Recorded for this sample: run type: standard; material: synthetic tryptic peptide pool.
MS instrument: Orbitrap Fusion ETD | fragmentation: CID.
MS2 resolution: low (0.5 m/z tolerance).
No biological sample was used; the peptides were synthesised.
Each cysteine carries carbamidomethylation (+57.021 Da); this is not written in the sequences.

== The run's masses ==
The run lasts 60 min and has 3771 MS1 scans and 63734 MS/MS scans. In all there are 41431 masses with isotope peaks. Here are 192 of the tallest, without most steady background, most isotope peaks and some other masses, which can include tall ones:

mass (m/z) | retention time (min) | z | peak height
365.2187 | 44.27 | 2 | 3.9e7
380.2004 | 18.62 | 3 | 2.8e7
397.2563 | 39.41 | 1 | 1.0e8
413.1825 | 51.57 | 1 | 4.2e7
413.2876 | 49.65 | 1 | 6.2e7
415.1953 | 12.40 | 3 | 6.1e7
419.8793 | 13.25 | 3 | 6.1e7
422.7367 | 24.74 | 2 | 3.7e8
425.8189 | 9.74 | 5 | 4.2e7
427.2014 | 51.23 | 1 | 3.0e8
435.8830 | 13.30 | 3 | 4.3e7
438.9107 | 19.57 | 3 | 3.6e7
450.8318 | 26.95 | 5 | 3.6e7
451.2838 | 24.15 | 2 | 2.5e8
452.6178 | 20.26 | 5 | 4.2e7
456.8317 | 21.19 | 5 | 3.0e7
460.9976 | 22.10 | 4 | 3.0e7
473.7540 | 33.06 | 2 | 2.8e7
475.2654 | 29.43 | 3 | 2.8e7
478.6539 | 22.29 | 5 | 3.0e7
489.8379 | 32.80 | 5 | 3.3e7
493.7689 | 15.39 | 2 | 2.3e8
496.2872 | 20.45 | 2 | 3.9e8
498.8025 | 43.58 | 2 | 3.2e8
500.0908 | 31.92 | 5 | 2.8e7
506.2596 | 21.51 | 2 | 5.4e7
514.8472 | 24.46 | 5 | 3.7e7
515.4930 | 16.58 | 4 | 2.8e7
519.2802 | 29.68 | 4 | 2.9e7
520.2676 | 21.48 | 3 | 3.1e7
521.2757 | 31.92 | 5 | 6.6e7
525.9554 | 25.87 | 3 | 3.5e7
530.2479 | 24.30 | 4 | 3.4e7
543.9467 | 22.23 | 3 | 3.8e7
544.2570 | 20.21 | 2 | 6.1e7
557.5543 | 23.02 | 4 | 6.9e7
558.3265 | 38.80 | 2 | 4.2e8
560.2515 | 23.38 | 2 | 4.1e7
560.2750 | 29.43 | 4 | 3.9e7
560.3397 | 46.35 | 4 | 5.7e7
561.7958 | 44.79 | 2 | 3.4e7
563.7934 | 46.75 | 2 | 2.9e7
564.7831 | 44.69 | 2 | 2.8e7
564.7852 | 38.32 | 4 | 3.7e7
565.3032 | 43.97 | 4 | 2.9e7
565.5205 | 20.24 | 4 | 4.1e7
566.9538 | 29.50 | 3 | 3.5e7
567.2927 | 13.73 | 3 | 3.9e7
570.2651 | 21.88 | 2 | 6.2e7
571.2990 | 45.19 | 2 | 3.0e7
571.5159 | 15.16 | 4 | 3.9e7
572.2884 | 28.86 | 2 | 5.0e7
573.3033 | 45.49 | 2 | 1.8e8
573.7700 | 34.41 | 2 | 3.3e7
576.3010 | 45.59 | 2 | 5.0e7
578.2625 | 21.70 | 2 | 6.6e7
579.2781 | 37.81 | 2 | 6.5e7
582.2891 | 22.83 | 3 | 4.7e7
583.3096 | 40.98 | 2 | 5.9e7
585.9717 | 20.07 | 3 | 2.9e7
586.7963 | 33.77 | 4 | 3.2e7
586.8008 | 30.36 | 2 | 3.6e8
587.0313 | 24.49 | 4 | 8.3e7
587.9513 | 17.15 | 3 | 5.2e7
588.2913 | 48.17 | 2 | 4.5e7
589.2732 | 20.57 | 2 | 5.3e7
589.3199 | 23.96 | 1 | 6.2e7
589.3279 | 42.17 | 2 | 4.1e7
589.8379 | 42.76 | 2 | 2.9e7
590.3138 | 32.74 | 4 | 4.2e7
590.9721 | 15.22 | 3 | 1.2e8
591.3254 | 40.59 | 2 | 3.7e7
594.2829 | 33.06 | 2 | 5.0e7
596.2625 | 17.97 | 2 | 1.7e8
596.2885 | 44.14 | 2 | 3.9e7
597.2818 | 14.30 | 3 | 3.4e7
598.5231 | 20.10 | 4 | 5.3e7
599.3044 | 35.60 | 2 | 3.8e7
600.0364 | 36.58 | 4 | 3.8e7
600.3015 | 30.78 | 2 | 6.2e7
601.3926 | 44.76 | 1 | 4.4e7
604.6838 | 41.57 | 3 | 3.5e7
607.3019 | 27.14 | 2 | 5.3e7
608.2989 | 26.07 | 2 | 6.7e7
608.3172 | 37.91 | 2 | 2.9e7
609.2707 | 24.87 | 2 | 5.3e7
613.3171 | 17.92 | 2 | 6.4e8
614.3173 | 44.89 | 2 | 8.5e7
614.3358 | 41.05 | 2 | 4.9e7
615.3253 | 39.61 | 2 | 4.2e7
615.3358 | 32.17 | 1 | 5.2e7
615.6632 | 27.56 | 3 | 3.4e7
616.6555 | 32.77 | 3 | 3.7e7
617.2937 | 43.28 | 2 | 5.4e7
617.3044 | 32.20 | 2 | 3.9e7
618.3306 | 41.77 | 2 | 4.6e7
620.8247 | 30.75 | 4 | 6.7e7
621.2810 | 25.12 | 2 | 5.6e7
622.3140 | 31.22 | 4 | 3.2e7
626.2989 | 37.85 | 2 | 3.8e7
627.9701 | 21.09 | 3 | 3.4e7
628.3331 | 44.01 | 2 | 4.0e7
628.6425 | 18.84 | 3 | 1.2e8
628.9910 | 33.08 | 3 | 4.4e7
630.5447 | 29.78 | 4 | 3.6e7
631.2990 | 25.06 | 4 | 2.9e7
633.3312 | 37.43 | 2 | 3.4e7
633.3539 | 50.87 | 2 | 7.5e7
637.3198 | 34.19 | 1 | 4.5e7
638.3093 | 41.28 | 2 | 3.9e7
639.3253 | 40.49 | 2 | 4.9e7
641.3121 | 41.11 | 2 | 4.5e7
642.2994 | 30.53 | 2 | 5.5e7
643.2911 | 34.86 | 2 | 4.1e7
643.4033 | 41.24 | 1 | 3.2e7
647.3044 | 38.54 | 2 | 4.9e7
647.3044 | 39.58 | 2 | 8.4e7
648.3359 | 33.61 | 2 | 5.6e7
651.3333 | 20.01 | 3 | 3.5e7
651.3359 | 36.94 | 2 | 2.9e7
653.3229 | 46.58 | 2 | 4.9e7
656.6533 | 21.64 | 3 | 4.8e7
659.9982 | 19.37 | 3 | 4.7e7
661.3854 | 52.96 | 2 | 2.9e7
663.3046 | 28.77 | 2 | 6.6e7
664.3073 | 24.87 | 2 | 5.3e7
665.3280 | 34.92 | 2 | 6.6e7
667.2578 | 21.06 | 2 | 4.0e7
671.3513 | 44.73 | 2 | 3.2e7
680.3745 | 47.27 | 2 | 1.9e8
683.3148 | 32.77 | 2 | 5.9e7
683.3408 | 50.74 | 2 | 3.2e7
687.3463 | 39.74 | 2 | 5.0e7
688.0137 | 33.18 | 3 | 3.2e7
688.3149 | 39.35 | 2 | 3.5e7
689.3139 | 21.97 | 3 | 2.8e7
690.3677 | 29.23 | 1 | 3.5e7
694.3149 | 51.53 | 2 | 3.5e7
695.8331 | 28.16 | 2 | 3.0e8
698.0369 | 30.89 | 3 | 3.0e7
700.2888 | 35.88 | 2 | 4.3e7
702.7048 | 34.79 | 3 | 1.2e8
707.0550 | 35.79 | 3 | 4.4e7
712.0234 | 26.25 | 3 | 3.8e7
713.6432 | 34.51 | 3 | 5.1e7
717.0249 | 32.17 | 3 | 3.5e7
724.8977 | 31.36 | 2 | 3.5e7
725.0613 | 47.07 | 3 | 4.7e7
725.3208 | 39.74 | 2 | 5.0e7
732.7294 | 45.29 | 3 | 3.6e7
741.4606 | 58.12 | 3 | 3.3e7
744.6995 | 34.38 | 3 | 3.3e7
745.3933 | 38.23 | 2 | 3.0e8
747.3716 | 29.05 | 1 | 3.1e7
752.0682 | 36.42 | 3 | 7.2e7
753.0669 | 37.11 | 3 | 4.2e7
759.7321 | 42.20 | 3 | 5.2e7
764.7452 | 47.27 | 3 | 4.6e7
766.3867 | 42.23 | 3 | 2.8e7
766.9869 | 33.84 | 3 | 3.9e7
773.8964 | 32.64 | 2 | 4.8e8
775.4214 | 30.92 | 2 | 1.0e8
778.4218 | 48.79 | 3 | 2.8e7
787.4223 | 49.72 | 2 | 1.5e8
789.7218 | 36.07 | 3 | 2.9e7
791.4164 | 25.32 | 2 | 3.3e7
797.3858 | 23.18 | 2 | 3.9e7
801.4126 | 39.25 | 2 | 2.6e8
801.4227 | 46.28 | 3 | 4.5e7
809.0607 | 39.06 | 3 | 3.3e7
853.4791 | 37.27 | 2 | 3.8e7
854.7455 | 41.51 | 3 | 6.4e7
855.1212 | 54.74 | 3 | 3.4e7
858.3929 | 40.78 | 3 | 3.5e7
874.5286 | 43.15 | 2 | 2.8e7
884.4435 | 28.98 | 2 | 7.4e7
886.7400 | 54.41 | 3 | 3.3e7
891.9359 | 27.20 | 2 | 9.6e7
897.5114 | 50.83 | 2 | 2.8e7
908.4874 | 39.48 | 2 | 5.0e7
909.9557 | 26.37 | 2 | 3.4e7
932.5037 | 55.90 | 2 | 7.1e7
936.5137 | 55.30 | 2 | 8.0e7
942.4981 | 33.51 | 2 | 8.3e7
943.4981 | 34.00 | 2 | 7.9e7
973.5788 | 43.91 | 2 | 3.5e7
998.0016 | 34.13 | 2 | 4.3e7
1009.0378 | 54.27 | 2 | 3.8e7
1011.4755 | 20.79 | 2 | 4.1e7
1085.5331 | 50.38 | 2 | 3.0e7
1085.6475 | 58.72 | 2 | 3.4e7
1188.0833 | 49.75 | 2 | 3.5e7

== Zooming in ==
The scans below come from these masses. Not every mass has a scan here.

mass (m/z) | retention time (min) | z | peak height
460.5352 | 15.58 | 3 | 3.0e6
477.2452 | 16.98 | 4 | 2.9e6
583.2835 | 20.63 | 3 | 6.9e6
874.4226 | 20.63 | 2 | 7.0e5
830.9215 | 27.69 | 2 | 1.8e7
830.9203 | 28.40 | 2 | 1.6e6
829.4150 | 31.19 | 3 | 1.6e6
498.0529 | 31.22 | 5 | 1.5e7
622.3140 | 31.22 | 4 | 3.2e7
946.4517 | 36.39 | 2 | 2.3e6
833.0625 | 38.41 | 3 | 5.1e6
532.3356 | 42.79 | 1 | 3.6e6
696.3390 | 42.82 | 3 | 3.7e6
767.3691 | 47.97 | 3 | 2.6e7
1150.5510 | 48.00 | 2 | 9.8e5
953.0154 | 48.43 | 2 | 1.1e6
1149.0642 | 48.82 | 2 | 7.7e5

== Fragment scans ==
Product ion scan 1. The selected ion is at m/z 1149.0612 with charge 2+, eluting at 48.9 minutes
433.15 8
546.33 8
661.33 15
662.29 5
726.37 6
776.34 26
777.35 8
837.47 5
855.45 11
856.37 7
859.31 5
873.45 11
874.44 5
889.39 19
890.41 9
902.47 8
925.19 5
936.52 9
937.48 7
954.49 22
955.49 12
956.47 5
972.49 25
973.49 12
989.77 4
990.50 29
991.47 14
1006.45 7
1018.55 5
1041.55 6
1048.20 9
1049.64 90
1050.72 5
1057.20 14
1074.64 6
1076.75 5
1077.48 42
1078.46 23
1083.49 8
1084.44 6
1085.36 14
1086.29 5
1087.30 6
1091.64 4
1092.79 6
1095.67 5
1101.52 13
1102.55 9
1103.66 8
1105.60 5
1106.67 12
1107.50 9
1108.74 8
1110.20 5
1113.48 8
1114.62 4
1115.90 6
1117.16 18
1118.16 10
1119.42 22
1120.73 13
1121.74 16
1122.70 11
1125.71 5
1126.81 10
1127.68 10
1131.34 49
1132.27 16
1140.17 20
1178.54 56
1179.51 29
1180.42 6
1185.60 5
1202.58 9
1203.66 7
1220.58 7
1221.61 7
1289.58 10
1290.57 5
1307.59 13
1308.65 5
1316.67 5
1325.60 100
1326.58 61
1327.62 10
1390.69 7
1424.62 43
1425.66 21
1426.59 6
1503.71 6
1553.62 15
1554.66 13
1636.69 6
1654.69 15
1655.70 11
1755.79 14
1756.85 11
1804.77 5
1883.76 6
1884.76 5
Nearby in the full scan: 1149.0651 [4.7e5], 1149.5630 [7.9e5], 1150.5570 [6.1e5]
Annotated peaks: 433.15 y3 +EER, 546.33 y4 +L, 661.33 y5 +D, 776.34 y6 +D, 889.39 y7 +L, 990.50 y8 +T, 1077.48 y9 +S, 1178.54 y10 +T, 1325.60 y11 +F, 1424.62 y12 +V, 1553.62 y13 +E, 1654.69 y14 +T, 1755.79 y15 +T, 1883.76 y16 +Q, 1006.45 y17^2 +Q, 1113.48 y19^2 +TI, 873.45 b8, 972.49 b9 +V, 1119.42 b10 +F, 1220.58 b11 +T, 1307.59 b12 +S, 726.37 b7-18, 855.45 b8-18, 954.49 b9-18, 1101.52 b10-18, 1202.58 b11-18, 1289.58 b12-18, 1390.69 b13-18, 1503.71 b14-18, 1091.64 a10, 1140.17 p-18^2, 662.29 y5 isotope, 874.44 b8 isotope, 890.41 y7 isotope, 973.49 b9 isotope, 991.47 y8 isotope, 1078.46 y9 isotope, 1179.51 y10 isotope, 1326.58 y11 isotope, 1425.66 y12 isotope, 1554.66 y13 isotope, 1655.70 y14 isotope, 1756.85 y15 isotope, 1884.76 y16 isotope
Top hit: ATIQQTTEVFTSTLDDLEER, 0.99

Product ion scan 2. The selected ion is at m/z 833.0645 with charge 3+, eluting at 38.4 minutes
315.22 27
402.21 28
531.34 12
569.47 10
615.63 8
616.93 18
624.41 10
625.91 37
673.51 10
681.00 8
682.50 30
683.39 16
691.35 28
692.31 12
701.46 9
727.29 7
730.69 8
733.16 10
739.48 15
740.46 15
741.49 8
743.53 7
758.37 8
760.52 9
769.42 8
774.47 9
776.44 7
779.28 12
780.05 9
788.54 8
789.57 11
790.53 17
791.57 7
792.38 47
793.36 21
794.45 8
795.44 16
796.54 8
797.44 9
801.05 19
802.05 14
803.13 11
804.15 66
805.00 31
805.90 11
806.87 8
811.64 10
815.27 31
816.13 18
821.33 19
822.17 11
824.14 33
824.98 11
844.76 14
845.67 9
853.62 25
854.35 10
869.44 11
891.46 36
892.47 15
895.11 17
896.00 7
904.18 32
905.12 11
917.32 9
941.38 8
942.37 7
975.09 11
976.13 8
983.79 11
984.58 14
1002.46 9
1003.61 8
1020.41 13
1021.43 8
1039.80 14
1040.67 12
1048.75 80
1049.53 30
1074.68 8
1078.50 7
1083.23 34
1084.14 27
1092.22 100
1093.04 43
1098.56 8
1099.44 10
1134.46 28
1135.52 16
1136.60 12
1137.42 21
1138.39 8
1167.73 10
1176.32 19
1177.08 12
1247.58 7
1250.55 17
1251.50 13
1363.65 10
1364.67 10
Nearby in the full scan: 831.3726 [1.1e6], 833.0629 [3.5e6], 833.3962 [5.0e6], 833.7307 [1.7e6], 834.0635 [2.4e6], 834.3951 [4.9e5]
Annotated peaks: 315.22 y3 +PAK, 402.21 y4 +S, 531.34 y5 +E, 691.35 y6 +C, 792.38 y7 +T, 891.46 y8 +V, 1134.46 y10 +NE, 1247.58 y11 +I, 624.41 y11^2, 681.00 y12^2 +I, 1098.56 y20^2, 854.35 b7, 941.38 b8 +S, 1137.42 b10 +PV, 569.47 b10^2, 1250.55 b11 +I, 625.91 b11^2, 1363.65 b12 +I, 682.50 b12^2, 739.48 b13^2 +N, 804.15 b14^2 +E, 853.62 b15^2 +V, 904.18 b16^2 +T, 1048.75 b18^2 +CE, 1092.22 b19^2 +S, 1176.32 b21^2 +PA, 1002.46 y9-18, 616.93 b11-18^2, 895.11 b16-18^2, 1083.23 b19-18^2, 983.79 y18^2 or b17^2, 1020.41 y9 or b9-18, 692.31 y6 isotope, 793.36 y7 isotope, 892.47 y8 isotope, 1135.52 y10 isotope, 1138.39 b10 isotope, 1251.50 b11 isotope, 1364.67 b12 isotope
Top hit: DWTEHANSPVIINEVTCESPAK, 0.99

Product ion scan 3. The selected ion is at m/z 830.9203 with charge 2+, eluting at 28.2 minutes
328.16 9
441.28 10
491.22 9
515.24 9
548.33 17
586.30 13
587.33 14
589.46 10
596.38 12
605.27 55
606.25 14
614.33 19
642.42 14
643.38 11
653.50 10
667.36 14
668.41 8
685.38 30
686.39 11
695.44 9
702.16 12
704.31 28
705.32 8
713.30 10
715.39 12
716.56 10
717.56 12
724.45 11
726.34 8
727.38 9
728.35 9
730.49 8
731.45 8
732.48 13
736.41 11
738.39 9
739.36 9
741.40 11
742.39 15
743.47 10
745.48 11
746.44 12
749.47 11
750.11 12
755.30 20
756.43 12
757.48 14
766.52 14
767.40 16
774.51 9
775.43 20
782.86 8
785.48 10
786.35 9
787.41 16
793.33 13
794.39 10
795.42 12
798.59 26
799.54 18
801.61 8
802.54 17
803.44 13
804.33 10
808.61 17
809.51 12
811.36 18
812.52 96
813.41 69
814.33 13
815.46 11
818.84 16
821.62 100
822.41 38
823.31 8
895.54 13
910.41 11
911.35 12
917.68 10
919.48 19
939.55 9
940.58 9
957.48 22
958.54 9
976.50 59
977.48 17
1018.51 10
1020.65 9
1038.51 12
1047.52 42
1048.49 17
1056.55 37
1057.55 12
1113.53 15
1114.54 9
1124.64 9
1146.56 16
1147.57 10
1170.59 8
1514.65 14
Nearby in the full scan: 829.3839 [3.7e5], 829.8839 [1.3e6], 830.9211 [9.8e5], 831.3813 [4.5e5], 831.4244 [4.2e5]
Annotated peaks: 491.22 y4, 548.33 y5 +G, 605.27 y6 +G, 704.31 y7 +V, 775.43 y8 +A, 919.48 y10 +SG, 976.50 y11 +G, 1047.52 y12 +A, 1146.56 y13 +V, 695.44 y16^2 +ATA, 795.42 y18^2 +AE, 515.24 b6, 614.33 b7 +V, 685.38 b8 +A, 742.39 b9 +G, 957.48 b12 +SGA, 1056.55 b13 +V, 1113.53 b14 +G, 1170.59 b15 +G, 1514.65 b18 +CLA, 587.33 y6-18, 596.38 b7-18, 667.36 b8-18, 724.45 b9-18, 811.36 b10-18, 939.55 b12-18, 1038.51 b13-18, 586.30 a7, 821.62 p-18^2, 606.25 y6 isotope, 705.32 y7 isotope, 977.48 y11 isotope, 1048.49 y12 isotope, 1057.55 b13 isotope, 1114.54 b14 isotope, 1147.57 y13 isotope
Top hit: AAEATAVAGSGAVGGCLAK, 0.99

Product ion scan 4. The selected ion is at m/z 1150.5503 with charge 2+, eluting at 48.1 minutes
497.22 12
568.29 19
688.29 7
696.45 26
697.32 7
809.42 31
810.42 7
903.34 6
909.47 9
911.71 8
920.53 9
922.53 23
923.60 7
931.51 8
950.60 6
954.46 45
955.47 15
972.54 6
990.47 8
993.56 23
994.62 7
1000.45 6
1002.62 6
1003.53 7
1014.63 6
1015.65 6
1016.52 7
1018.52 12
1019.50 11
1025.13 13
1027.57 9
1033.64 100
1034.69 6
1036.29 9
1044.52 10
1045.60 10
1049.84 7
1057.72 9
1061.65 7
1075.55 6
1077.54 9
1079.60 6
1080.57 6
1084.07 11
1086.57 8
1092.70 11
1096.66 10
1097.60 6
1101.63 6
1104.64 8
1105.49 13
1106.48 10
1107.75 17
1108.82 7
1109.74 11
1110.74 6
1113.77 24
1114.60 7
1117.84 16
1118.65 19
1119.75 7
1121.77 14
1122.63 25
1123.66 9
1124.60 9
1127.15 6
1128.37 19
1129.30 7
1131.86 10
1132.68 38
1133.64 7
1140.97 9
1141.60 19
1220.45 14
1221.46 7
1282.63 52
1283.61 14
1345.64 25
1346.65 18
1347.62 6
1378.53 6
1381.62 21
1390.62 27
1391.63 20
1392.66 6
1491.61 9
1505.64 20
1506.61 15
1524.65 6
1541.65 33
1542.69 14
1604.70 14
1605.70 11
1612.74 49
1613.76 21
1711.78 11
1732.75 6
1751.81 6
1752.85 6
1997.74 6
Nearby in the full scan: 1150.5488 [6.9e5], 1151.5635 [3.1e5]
Annotated peaks: 497.22 y5, 568.29 y6 +A, 696.45 y7 +Q, 809.42 y8 +L, 922.53 y9 +L, 993.56 y10 +A, 1122.63 y11 +E, 1282.63 y12 +C, 1381.62 y13 +V, 1541.65 y14 +C, 1612.74 y15 +A, 1711.78 y16 +V, 920.53 y17^2 +Q, 1033.64 y19^2 +PE, 688.29 b6, 1018.52 b9 +ACV, 1378.53 b12 +CEA, 1491.61 b13 +L, 1604.70 b14 +L, 1732.75 b15 +Q, 1104.64 y11-18, 1524.65 y14-17, 1000.45 b9-18, 990.47 a9, 1141.60 p-18^2, 697.32 y7 isotope, 810.42 y8 isotope, 923.60 y9 isotope, 994.62 y10 isotope, 1123.66 y11 isotope, 1283.61 y12 isotope, 1542.69 y14 isotope, 1605.70 b14 isotope, 1613.76 y15 isotope
Top hit: FSPEQVACVCEALLQAGHAGR, 0.99

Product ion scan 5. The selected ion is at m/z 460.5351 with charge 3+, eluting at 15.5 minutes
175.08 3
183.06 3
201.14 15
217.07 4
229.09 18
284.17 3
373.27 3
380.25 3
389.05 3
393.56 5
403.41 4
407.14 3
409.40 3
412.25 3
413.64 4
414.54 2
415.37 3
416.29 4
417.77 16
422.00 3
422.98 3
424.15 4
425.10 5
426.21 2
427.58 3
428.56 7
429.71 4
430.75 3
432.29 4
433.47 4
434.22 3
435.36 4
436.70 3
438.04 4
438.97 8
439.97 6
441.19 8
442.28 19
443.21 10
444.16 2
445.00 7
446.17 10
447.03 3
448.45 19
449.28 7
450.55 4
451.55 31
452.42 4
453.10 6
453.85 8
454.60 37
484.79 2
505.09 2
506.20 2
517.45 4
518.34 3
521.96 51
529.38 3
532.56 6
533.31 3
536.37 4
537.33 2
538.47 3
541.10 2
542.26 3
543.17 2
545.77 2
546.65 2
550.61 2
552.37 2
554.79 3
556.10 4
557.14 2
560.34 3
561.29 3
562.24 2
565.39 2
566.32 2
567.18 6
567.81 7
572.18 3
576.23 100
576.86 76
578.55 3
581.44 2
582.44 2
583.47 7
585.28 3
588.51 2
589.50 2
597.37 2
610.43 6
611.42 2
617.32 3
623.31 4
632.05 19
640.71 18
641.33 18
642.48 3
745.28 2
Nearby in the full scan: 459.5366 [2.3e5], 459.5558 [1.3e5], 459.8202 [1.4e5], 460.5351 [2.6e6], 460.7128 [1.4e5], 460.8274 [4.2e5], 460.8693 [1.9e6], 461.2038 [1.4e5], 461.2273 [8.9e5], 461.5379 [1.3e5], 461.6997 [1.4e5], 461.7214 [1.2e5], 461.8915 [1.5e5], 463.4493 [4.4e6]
Annotated peaks: 284.17 y2 +HK, 585.28 y5 +EGD, 745.28 y6 +C, 576.23 y10^2, 640.71 y11^2 +E, 229.09 b2 +VE, 201.14 a2, 454.60 p-18^3
Top hit: VESGYVCEGDHK, 0.99

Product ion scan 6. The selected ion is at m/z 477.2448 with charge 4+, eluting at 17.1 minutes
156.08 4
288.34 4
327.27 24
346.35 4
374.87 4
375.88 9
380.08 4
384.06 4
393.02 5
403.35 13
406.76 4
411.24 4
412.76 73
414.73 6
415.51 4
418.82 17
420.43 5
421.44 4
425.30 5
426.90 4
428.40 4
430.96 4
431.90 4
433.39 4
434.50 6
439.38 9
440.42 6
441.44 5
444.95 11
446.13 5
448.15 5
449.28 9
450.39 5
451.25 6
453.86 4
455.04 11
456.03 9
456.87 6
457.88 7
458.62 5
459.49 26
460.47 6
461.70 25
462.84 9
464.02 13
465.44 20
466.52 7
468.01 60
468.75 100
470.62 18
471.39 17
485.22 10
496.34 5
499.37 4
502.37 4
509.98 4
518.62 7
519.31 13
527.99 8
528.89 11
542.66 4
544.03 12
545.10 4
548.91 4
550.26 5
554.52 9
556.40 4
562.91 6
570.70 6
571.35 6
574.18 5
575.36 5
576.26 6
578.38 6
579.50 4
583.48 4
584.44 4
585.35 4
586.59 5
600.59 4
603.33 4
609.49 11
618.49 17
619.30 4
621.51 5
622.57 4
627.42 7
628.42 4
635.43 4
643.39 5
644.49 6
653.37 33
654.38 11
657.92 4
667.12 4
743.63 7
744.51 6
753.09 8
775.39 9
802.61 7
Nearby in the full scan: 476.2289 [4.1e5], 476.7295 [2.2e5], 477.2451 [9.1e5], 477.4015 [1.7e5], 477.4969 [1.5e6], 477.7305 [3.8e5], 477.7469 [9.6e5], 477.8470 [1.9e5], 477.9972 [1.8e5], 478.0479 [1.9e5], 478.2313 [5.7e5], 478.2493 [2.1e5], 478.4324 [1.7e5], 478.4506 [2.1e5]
Annotated peaks: 156.08 y1 +H, 485.22 y4 +TVE, 653.37 y6 +PA, 327.27 y6^2, 544.03 y10^2, 411.24 b4, 459.49 b9^2, 527.99 b10^2 +H, 418.82 b12^3 +AQ, 554.52 b11-18^2, 618.49 b12-18^2, 654.38 y6 isotope
Top hit: EGHSPLKAPHAQPATVEH, 0.99

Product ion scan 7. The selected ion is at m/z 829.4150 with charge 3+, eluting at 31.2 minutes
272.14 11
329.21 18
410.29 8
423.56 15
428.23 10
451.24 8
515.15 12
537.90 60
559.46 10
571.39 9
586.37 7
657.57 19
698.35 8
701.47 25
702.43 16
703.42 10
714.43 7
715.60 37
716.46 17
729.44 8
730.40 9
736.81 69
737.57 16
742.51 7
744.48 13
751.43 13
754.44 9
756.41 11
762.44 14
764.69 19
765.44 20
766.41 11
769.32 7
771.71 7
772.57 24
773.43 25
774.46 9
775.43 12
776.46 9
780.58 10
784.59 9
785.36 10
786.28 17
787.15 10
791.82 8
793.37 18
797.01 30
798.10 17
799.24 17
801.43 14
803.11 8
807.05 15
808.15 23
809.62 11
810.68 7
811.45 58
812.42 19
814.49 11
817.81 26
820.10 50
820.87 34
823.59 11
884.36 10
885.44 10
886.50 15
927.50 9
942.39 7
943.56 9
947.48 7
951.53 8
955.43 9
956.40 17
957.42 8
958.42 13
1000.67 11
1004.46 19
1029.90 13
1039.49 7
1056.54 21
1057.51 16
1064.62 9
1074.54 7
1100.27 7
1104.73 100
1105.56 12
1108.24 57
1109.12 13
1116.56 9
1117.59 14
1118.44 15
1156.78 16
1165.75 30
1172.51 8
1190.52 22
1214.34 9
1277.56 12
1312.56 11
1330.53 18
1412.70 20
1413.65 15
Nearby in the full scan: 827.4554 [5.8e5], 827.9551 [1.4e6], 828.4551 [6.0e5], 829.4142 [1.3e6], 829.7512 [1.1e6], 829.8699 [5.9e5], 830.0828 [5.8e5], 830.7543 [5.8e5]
Annotated peaks: 428.23 y3 +RPR, 1074.54 y8, 537.90 y8^2, 780.58 y12^2, 886.50 y14^2 +VI, 1000.67 y16^2 +VE, 1064.62 y17^2 +K, 1165.75 y19^2 +DS, 586.37 b5, 814.49 b7 +EV, 927.50 b8 +I, 1056.54 b9 +E, 1412.70 b12 +LQD, 756.41 b13^2 +V, 1029.90 b17^2, 410.29 y3-18, 958.42 y7-17, 1172.51 y9-17, 1039.49 b9-17, 272.14 y2 or b2, 715.60 y11^2 or b6, 1108.24 y18^2 or b18^2, 1156.78 b19^2 or y19-18^2, 823.59 p-18^3, 1057.51 b9 isotope, 1413.65 b12 isotope
Top hit: RDSKVEVIELQDVECEERPR, 0.99

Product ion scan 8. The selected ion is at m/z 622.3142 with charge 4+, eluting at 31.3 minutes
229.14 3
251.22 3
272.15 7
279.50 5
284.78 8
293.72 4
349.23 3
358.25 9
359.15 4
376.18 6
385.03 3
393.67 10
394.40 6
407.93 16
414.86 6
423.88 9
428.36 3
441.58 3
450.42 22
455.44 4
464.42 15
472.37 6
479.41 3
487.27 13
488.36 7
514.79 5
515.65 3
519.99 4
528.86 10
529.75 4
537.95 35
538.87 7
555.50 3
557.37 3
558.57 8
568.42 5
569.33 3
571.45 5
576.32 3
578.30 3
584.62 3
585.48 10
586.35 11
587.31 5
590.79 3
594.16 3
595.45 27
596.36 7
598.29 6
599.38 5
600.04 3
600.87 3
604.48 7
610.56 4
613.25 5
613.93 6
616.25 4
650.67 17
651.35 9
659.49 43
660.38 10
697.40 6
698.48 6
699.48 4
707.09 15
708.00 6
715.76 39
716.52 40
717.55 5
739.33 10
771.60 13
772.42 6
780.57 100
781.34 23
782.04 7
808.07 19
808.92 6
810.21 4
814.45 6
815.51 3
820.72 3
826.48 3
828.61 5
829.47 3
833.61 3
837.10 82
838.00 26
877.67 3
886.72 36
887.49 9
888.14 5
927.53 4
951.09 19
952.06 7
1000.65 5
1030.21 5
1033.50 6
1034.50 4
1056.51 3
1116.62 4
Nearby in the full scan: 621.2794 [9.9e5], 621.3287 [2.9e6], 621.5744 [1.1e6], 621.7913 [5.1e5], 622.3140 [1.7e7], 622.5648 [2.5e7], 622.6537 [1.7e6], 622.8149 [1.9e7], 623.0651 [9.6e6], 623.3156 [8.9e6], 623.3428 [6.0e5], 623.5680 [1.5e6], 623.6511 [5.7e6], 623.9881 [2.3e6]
Same neutral mass as scan 7, in a different charge state and at about the same time. Recurring here: that scan's b5, b7, b8, y3, y8^2, y12^2 and y14^2.
Annotated peaks: 428.36 y3 +RPR, 557.37 y4 +E, 423.88 y6^2 +CE, 537.95 y8^2 +VE, 659.49 y10^2 +QD, 715.76 y11^2 +L, 780.57 y12^2 +E, 837.10 y13^2 +I, 886.72 y14^2 +V, 951.09 y15^2 +E, 487.27 b4, 586.35 b5 +V, 358.25 b6^2 +E, 814.45 b7 +V, 407.93 b7^2, 927.53 b8 +I, 464.42 b8^2, 528.86 b9^2 +E, 585.48 b10^2 +L, 707.09 b12^2 or y11-18^2, 739.33 y18^3 or b18^3, 587.31 b5 isotope, 815.51 b7 isotope
Top hit: RDSKVEVIELQDVECEERPR, 0.99

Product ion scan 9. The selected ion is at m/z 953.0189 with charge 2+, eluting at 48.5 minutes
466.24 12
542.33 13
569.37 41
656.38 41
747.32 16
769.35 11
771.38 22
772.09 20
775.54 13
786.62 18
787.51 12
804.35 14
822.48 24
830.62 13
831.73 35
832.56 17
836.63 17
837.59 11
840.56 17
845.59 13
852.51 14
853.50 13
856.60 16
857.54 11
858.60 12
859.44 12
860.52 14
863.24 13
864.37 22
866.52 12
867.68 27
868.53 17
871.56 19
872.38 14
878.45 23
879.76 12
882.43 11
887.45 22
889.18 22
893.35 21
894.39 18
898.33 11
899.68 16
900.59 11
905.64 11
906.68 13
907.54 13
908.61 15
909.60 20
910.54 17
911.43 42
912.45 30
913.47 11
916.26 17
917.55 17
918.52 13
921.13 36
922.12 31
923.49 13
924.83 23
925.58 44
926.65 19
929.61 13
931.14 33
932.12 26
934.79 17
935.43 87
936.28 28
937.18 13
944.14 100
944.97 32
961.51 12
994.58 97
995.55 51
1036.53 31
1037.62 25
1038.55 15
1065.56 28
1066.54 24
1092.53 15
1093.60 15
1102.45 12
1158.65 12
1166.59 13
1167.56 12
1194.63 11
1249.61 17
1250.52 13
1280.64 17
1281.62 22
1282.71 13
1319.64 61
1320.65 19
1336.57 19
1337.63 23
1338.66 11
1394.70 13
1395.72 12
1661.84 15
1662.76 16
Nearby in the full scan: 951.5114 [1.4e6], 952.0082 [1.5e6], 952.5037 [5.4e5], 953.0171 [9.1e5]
Annotated peaks: 569.37 y5, 656.38 y6 +S, 769.35 y7 +L, 994.58 y9 +PQ, 1065.56 y10 +A, 1280.64 y12 +SQ, 1337.63 y13 +G, 786.62 y15^2 +FS, 911.43 b9, 1249.61 b12 +PQL, 1336.57 b13 +S, 893.35 b9-18, 1319.64 b13-17, 944.14 p-18^2, 912.45 b9 isotope, 995.55 y9 isotope, 1066.54 y10 isotope, 1250.52 b12 isotope, 1320.65 b13-17 isotope, 1338.66 y13 isotope
Top hit: GYLFSGSQAPQLSPALLR, 0.99

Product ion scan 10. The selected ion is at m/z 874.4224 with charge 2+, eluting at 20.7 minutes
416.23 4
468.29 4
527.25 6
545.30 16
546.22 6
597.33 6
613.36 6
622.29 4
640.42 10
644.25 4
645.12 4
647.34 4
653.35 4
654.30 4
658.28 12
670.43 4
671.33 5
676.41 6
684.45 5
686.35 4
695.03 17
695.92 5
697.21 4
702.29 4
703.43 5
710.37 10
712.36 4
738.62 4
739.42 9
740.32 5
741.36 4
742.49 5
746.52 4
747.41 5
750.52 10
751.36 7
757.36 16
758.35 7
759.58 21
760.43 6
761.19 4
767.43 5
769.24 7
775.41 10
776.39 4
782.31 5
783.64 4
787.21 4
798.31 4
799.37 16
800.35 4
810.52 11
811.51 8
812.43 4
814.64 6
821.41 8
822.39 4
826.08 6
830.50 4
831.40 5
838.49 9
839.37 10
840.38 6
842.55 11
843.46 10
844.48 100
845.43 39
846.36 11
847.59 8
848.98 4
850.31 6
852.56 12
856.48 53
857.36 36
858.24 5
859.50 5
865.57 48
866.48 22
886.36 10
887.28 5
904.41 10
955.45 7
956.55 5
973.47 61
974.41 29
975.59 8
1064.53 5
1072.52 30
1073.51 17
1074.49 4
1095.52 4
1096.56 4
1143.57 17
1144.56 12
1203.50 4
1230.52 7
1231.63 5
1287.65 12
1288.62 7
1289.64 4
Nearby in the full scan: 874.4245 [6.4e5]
Annotated peaks: 416.23 y3 +IKR, 545.30 y4 +E, 747.41 y6 +SD, 844.48 y7 +P, 973.47 y8 +E, 1072.52 y9 +V, 1143.57 y10 +A, 1230.52 y11 +S, 1287.65 y12 +G, 695.03 y13^2 +T, 759.58 y14^2 +E, 676.41 b7, 775.41 b8 +V, 904.41 b9 +E, 1203.50 b12 +PSD, 955.45 y8-18, 750.52 y14-18^2, 658.28 b7-18, 757.36 b8-18, 886.36 b9-18, 865.57 p-18^2, 546.22 y4 isotope, 758.35 b8-18 isotope, 776.39 b8 isotope, 845.43 y7 isotope, 887.28 b9-18 isotope, 956.55 y8-18 isotope, 974.41 y8 isotope, 1073.51 y9 isotope, 1144.56 y10 isotope, 1231.63 y11 isotope, 1288.62 y12 isotope
Top hit: TEETGSAVEPSDEIKR, 0.99

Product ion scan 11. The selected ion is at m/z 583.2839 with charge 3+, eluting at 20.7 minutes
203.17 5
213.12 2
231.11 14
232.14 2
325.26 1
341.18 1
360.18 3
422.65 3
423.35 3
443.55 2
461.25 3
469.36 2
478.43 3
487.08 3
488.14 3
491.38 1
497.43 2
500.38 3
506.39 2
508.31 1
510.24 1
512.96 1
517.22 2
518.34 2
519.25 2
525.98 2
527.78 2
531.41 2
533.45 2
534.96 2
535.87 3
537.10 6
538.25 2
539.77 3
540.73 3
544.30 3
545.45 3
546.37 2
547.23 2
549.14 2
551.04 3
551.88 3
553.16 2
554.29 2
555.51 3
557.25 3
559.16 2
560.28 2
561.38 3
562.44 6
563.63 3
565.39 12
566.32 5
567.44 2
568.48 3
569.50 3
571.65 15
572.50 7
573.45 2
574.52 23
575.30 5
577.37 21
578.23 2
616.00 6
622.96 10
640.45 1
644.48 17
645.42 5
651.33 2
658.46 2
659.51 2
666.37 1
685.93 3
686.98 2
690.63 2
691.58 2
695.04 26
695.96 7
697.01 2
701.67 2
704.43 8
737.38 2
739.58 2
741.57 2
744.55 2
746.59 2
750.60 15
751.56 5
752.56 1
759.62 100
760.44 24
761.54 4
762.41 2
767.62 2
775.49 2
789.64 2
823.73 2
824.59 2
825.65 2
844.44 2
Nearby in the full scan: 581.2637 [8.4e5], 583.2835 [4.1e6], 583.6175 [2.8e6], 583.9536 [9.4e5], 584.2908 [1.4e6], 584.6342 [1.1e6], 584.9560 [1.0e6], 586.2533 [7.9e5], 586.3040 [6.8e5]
Same neutral mass as scan 10, at another charge and at about the same time. The peaks in common include that scan's b8, y7, y13^2 and y14^2.
Annotated peaks: 844.44 y7, 644.48 y12^2, 695.04 y13^2 +T, 759.62 y14^2 +E, 231.11 b2 +TE, 360.18 b3 +E, 461.25 b4 +T, 775.49 b8, 750.60 y14-18^2
Top hit: TEETGSAVEPSDEIKR, 0.99

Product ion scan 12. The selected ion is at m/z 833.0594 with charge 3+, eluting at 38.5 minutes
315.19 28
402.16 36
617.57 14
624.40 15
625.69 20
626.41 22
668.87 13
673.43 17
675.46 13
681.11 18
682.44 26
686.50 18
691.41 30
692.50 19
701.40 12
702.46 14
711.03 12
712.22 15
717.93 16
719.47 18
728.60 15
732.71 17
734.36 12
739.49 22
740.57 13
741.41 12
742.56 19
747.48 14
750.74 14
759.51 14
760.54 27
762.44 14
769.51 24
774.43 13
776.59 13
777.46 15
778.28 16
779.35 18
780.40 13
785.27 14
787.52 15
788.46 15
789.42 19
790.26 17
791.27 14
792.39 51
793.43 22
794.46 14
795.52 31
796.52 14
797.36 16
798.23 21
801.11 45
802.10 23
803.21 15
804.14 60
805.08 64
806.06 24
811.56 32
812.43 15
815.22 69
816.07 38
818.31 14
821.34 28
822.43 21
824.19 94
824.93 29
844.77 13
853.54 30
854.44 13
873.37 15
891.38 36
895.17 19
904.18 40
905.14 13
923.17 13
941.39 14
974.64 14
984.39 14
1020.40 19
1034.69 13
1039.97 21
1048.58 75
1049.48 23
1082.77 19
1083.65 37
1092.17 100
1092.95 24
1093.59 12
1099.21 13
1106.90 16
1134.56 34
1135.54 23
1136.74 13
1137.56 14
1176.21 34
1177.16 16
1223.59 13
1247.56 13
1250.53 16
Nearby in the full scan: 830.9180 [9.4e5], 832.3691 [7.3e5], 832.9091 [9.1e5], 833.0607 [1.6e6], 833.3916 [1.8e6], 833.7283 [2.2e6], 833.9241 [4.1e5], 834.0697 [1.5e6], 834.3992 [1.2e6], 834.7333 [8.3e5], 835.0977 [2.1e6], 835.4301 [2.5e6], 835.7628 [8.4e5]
Same precursor as scan 2 and at about the same time. Recurring here: that scan's y4, y6, y7, y8, y10, y11, y11^2 and y12^2.
Annotated peaks: 315.19 y3 +PAK, 402.16 y4 +S, 691.41 y6 +CE, 792.39 y7 +T, 891.38 y8 +V, 1134.56 y10 +NE, 1247.56 y11 +I, 624.40 y11^2, 681.11 y12^2 +I, 941.39 b8, 1137.56 b10 +PV, 1250.53 b11 +I, 682.44 b12^2 +I, 739.49 b13^2 +N, 804.14 b14^2 +E, 853.54 b15^2 +V, 904.18 b16^2 +T, 1092.17 b19^2 +CES, 1176.21 b21^2 +PA, 873.37 y8-18, 1020.40 y9 or b9-18, 793.43 y7 isotope, 1135.54 y10 isotope
Top hit: DWTEHANSPVIINEVTCESPAK, 0.99

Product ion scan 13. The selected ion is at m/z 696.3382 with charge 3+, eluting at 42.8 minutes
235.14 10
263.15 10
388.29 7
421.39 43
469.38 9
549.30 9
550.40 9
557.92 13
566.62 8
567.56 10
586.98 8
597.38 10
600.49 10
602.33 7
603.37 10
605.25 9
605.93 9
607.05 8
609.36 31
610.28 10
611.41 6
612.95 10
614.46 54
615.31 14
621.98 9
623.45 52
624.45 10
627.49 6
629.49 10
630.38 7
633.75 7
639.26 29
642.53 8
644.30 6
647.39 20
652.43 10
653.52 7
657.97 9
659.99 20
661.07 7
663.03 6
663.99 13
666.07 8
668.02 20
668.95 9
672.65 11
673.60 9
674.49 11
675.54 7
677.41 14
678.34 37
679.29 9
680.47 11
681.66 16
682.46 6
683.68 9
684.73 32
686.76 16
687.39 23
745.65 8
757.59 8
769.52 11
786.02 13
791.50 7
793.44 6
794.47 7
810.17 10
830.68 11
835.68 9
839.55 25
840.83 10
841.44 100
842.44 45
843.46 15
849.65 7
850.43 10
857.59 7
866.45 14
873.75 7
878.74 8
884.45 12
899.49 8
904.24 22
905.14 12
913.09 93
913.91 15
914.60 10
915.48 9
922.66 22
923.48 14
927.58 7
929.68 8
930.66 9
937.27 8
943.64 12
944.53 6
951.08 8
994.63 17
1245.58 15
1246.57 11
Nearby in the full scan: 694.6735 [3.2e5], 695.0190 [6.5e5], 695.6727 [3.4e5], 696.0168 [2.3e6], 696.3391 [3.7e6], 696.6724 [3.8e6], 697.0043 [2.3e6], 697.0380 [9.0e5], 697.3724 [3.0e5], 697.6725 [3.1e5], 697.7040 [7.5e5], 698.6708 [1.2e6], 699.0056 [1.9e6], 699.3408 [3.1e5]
Annotated peaks: 469.38 y4, 597.38 y5 +Q, 769.52 y7 +AT, 884.45 y8 +D, 586.98 y10^2 +CQ, 666.07 y12^2 +SA, 839.55 y15^2 +PHL, 913.09 y16^2 +F, 609.36 y16^3, 994.63 y17^2 +Y, 263.15 b2 +VY, 644.30 b5 +FPH, 757.59 b6 +L, 602.33 b10^2, 659.99 b11^2 +D, 810.17 b14^2 +ATQ, 857.59 b15-18^2, 235.14 a2 or y4^2, 866.45 b15^2 or y8-18
Top hit: VYFPHLSACQDATQLLSH, 0.99

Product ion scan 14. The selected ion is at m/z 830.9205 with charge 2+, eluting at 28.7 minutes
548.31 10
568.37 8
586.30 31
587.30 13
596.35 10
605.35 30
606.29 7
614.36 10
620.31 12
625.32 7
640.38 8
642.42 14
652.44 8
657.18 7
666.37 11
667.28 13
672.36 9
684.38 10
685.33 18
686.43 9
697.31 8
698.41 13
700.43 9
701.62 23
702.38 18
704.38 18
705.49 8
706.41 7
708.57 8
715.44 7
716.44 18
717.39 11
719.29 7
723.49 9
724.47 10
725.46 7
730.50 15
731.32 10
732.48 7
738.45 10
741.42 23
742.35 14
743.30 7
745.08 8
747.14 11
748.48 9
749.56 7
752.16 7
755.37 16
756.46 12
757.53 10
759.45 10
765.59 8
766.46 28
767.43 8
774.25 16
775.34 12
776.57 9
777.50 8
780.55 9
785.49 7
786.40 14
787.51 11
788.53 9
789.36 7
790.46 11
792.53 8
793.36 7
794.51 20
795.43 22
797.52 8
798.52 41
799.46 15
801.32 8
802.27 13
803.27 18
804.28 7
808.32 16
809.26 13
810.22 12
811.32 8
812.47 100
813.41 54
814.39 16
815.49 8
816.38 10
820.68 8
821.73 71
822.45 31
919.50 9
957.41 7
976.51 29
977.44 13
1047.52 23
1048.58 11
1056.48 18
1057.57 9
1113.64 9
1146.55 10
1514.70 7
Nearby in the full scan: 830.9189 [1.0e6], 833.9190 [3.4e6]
Same precursor as scan 3. Recurring here: that scan's y5, y6, y7, y10, y11, y12, y13 and y18^2.
Annotated peaks: 548.31 y5, 605.35 y6 +G, 704.38 y7 +V, 919.50 y10 +SGA, 976.51 y11 +G, 1047.52 y12 +A, 1146.55 y13 +V, 795.43 y18^2, 614.36 b7, 685.33 b8 +A, 957.41 b12, 1056.48 b13 +V, 1113.64 b14 +G, 1514.70 b18, 596.35 b7-18, 667.28 b8-18, 586.30 a7, 821.73 p-18^2, 606.29 y6 isotope, 686.43 b8 isotope, 705.49 y7 isotope, 977.44 y11 isotope, 1048.58 y12 isotope, 1057.57 b13 isotope
Top hit: AAEATAVAGSGAVGGCLAK, 0.99

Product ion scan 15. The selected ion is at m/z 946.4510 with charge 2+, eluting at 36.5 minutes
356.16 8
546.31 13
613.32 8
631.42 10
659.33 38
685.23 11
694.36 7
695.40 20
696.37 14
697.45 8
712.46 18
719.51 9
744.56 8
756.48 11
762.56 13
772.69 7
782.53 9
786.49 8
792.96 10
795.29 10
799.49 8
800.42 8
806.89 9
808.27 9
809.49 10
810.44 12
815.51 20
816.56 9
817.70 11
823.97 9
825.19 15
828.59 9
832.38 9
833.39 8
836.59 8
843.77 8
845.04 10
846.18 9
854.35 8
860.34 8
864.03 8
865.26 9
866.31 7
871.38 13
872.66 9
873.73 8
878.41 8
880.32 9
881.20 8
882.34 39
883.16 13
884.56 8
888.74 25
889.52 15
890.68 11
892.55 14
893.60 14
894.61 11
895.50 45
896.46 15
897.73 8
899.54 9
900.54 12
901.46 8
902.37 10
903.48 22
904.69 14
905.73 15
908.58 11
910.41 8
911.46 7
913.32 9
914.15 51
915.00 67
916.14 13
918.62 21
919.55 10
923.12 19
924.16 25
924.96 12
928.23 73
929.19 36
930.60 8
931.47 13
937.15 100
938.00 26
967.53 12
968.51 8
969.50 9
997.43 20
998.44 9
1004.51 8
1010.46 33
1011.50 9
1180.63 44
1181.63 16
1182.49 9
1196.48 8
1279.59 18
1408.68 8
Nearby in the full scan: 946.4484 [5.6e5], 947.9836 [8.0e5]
Annotated peaks: 685.23 y6, 895.50 y8 +PL, 1010.46 y9 +D, 1180.63 y11 +GI, 1279.59 y12 +V, 1408.68 y13 +E, 356.16 b3 +PEE, 613.32 b5 +QE, 712.46 b6 +V, 882.34 b8 +GI, 997.43 b9 +D, 694.36 b6-18, 695.40 b6-17, 854.35 a8, 937.15 p-18^2, 883.16 b8 isotope, 896.46 y8 isotope, 998.44 b9 isotope, 1011.50 y9 isotope, 1181.63 y11 isotope
Top hit: PEEQEVGIDPLSSYSNK, 0.99

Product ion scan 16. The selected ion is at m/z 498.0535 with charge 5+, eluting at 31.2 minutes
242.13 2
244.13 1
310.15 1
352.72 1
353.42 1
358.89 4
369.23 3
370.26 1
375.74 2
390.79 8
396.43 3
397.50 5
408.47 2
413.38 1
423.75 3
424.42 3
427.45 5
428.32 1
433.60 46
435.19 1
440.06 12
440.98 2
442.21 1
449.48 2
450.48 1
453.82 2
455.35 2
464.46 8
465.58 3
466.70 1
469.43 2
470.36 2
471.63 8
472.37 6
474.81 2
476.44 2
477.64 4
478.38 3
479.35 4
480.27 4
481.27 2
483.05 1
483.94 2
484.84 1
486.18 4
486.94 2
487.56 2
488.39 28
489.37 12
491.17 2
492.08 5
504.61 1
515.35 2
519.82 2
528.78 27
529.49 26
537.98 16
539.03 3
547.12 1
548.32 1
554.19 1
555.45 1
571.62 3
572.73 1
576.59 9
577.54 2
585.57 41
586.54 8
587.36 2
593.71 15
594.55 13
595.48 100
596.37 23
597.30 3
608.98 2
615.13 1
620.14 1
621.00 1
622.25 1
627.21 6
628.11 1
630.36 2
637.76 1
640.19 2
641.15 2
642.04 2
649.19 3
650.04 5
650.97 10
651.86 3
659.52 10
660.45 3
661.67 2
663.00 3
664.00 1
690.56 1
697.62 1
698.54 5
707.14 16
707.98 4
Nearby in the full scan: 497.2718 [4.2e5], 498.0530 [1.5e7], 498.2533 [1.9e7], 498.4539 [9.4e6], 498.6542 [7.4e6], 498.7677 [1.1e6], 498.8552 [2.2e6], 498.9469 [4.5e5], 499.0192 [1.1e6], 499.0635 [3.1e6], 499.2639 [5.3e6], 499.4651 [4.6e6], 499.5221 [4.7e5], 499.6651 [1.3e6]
Same neutral mass as scan 8, at another charge and at about the same time. Shared peaks include scan 8's b9^2, b10^2, y8^2 and y10^2.
Annotated peaks: 488.39 y7^2, 537.98 y8^2 +V, 595.48 y9^2 +D, 659.52 y10^2 +Q, 440.06 y10^3, 528.78 b9^2, 585.57 b10^2 +L, 390.79 b10^3, 433.60 b11^3 +Q, 576.59 b10-18^2
Top hit: RDSKVEVIELQDVECEERPR, 0.95

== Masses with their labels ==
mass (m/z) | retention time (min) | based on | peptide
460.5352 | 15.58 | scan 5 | VESGYVCEGDHK
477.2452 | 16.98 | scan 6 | EGHSPLKAPHAQPATVEH
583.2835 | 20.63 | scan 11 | TEETGSAVEPSDEIKR
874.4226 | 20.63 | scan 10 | TEETGSAVEPSDEIKR
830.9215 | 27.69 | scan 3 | AAEATAVAGSGAVGGCLAK
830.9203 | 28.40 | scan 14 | AAEATAVAGSGAVGGCLAK
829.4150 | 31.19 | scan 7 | RDSKVEVIELQDVECEERPR
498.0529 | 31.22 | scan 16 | RDSKVEVIELQDVECEERPR
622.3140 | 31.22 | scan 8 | RDSKVEVIELQDVECEERPR
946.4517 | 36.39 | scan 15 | PEEQEVGIDPLSSYSNK
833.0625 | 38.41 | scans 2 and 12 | DWTEHANSPVIINEVTCESPAK
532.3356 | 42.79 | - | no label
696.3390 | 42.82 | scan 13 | VYFPHLSACQDATQLLSH
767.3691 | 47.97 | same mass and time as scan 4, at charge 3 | FSPEQVACVCEALLQAGHAGR
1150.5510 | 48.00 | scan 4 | FSPEQVACVCEALLQAGHAGR
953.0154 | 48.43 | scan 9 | GYLFSGSQAPQLSPALLR
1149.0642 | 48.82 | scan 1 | ATIQQTTEVFTSTLDDLEER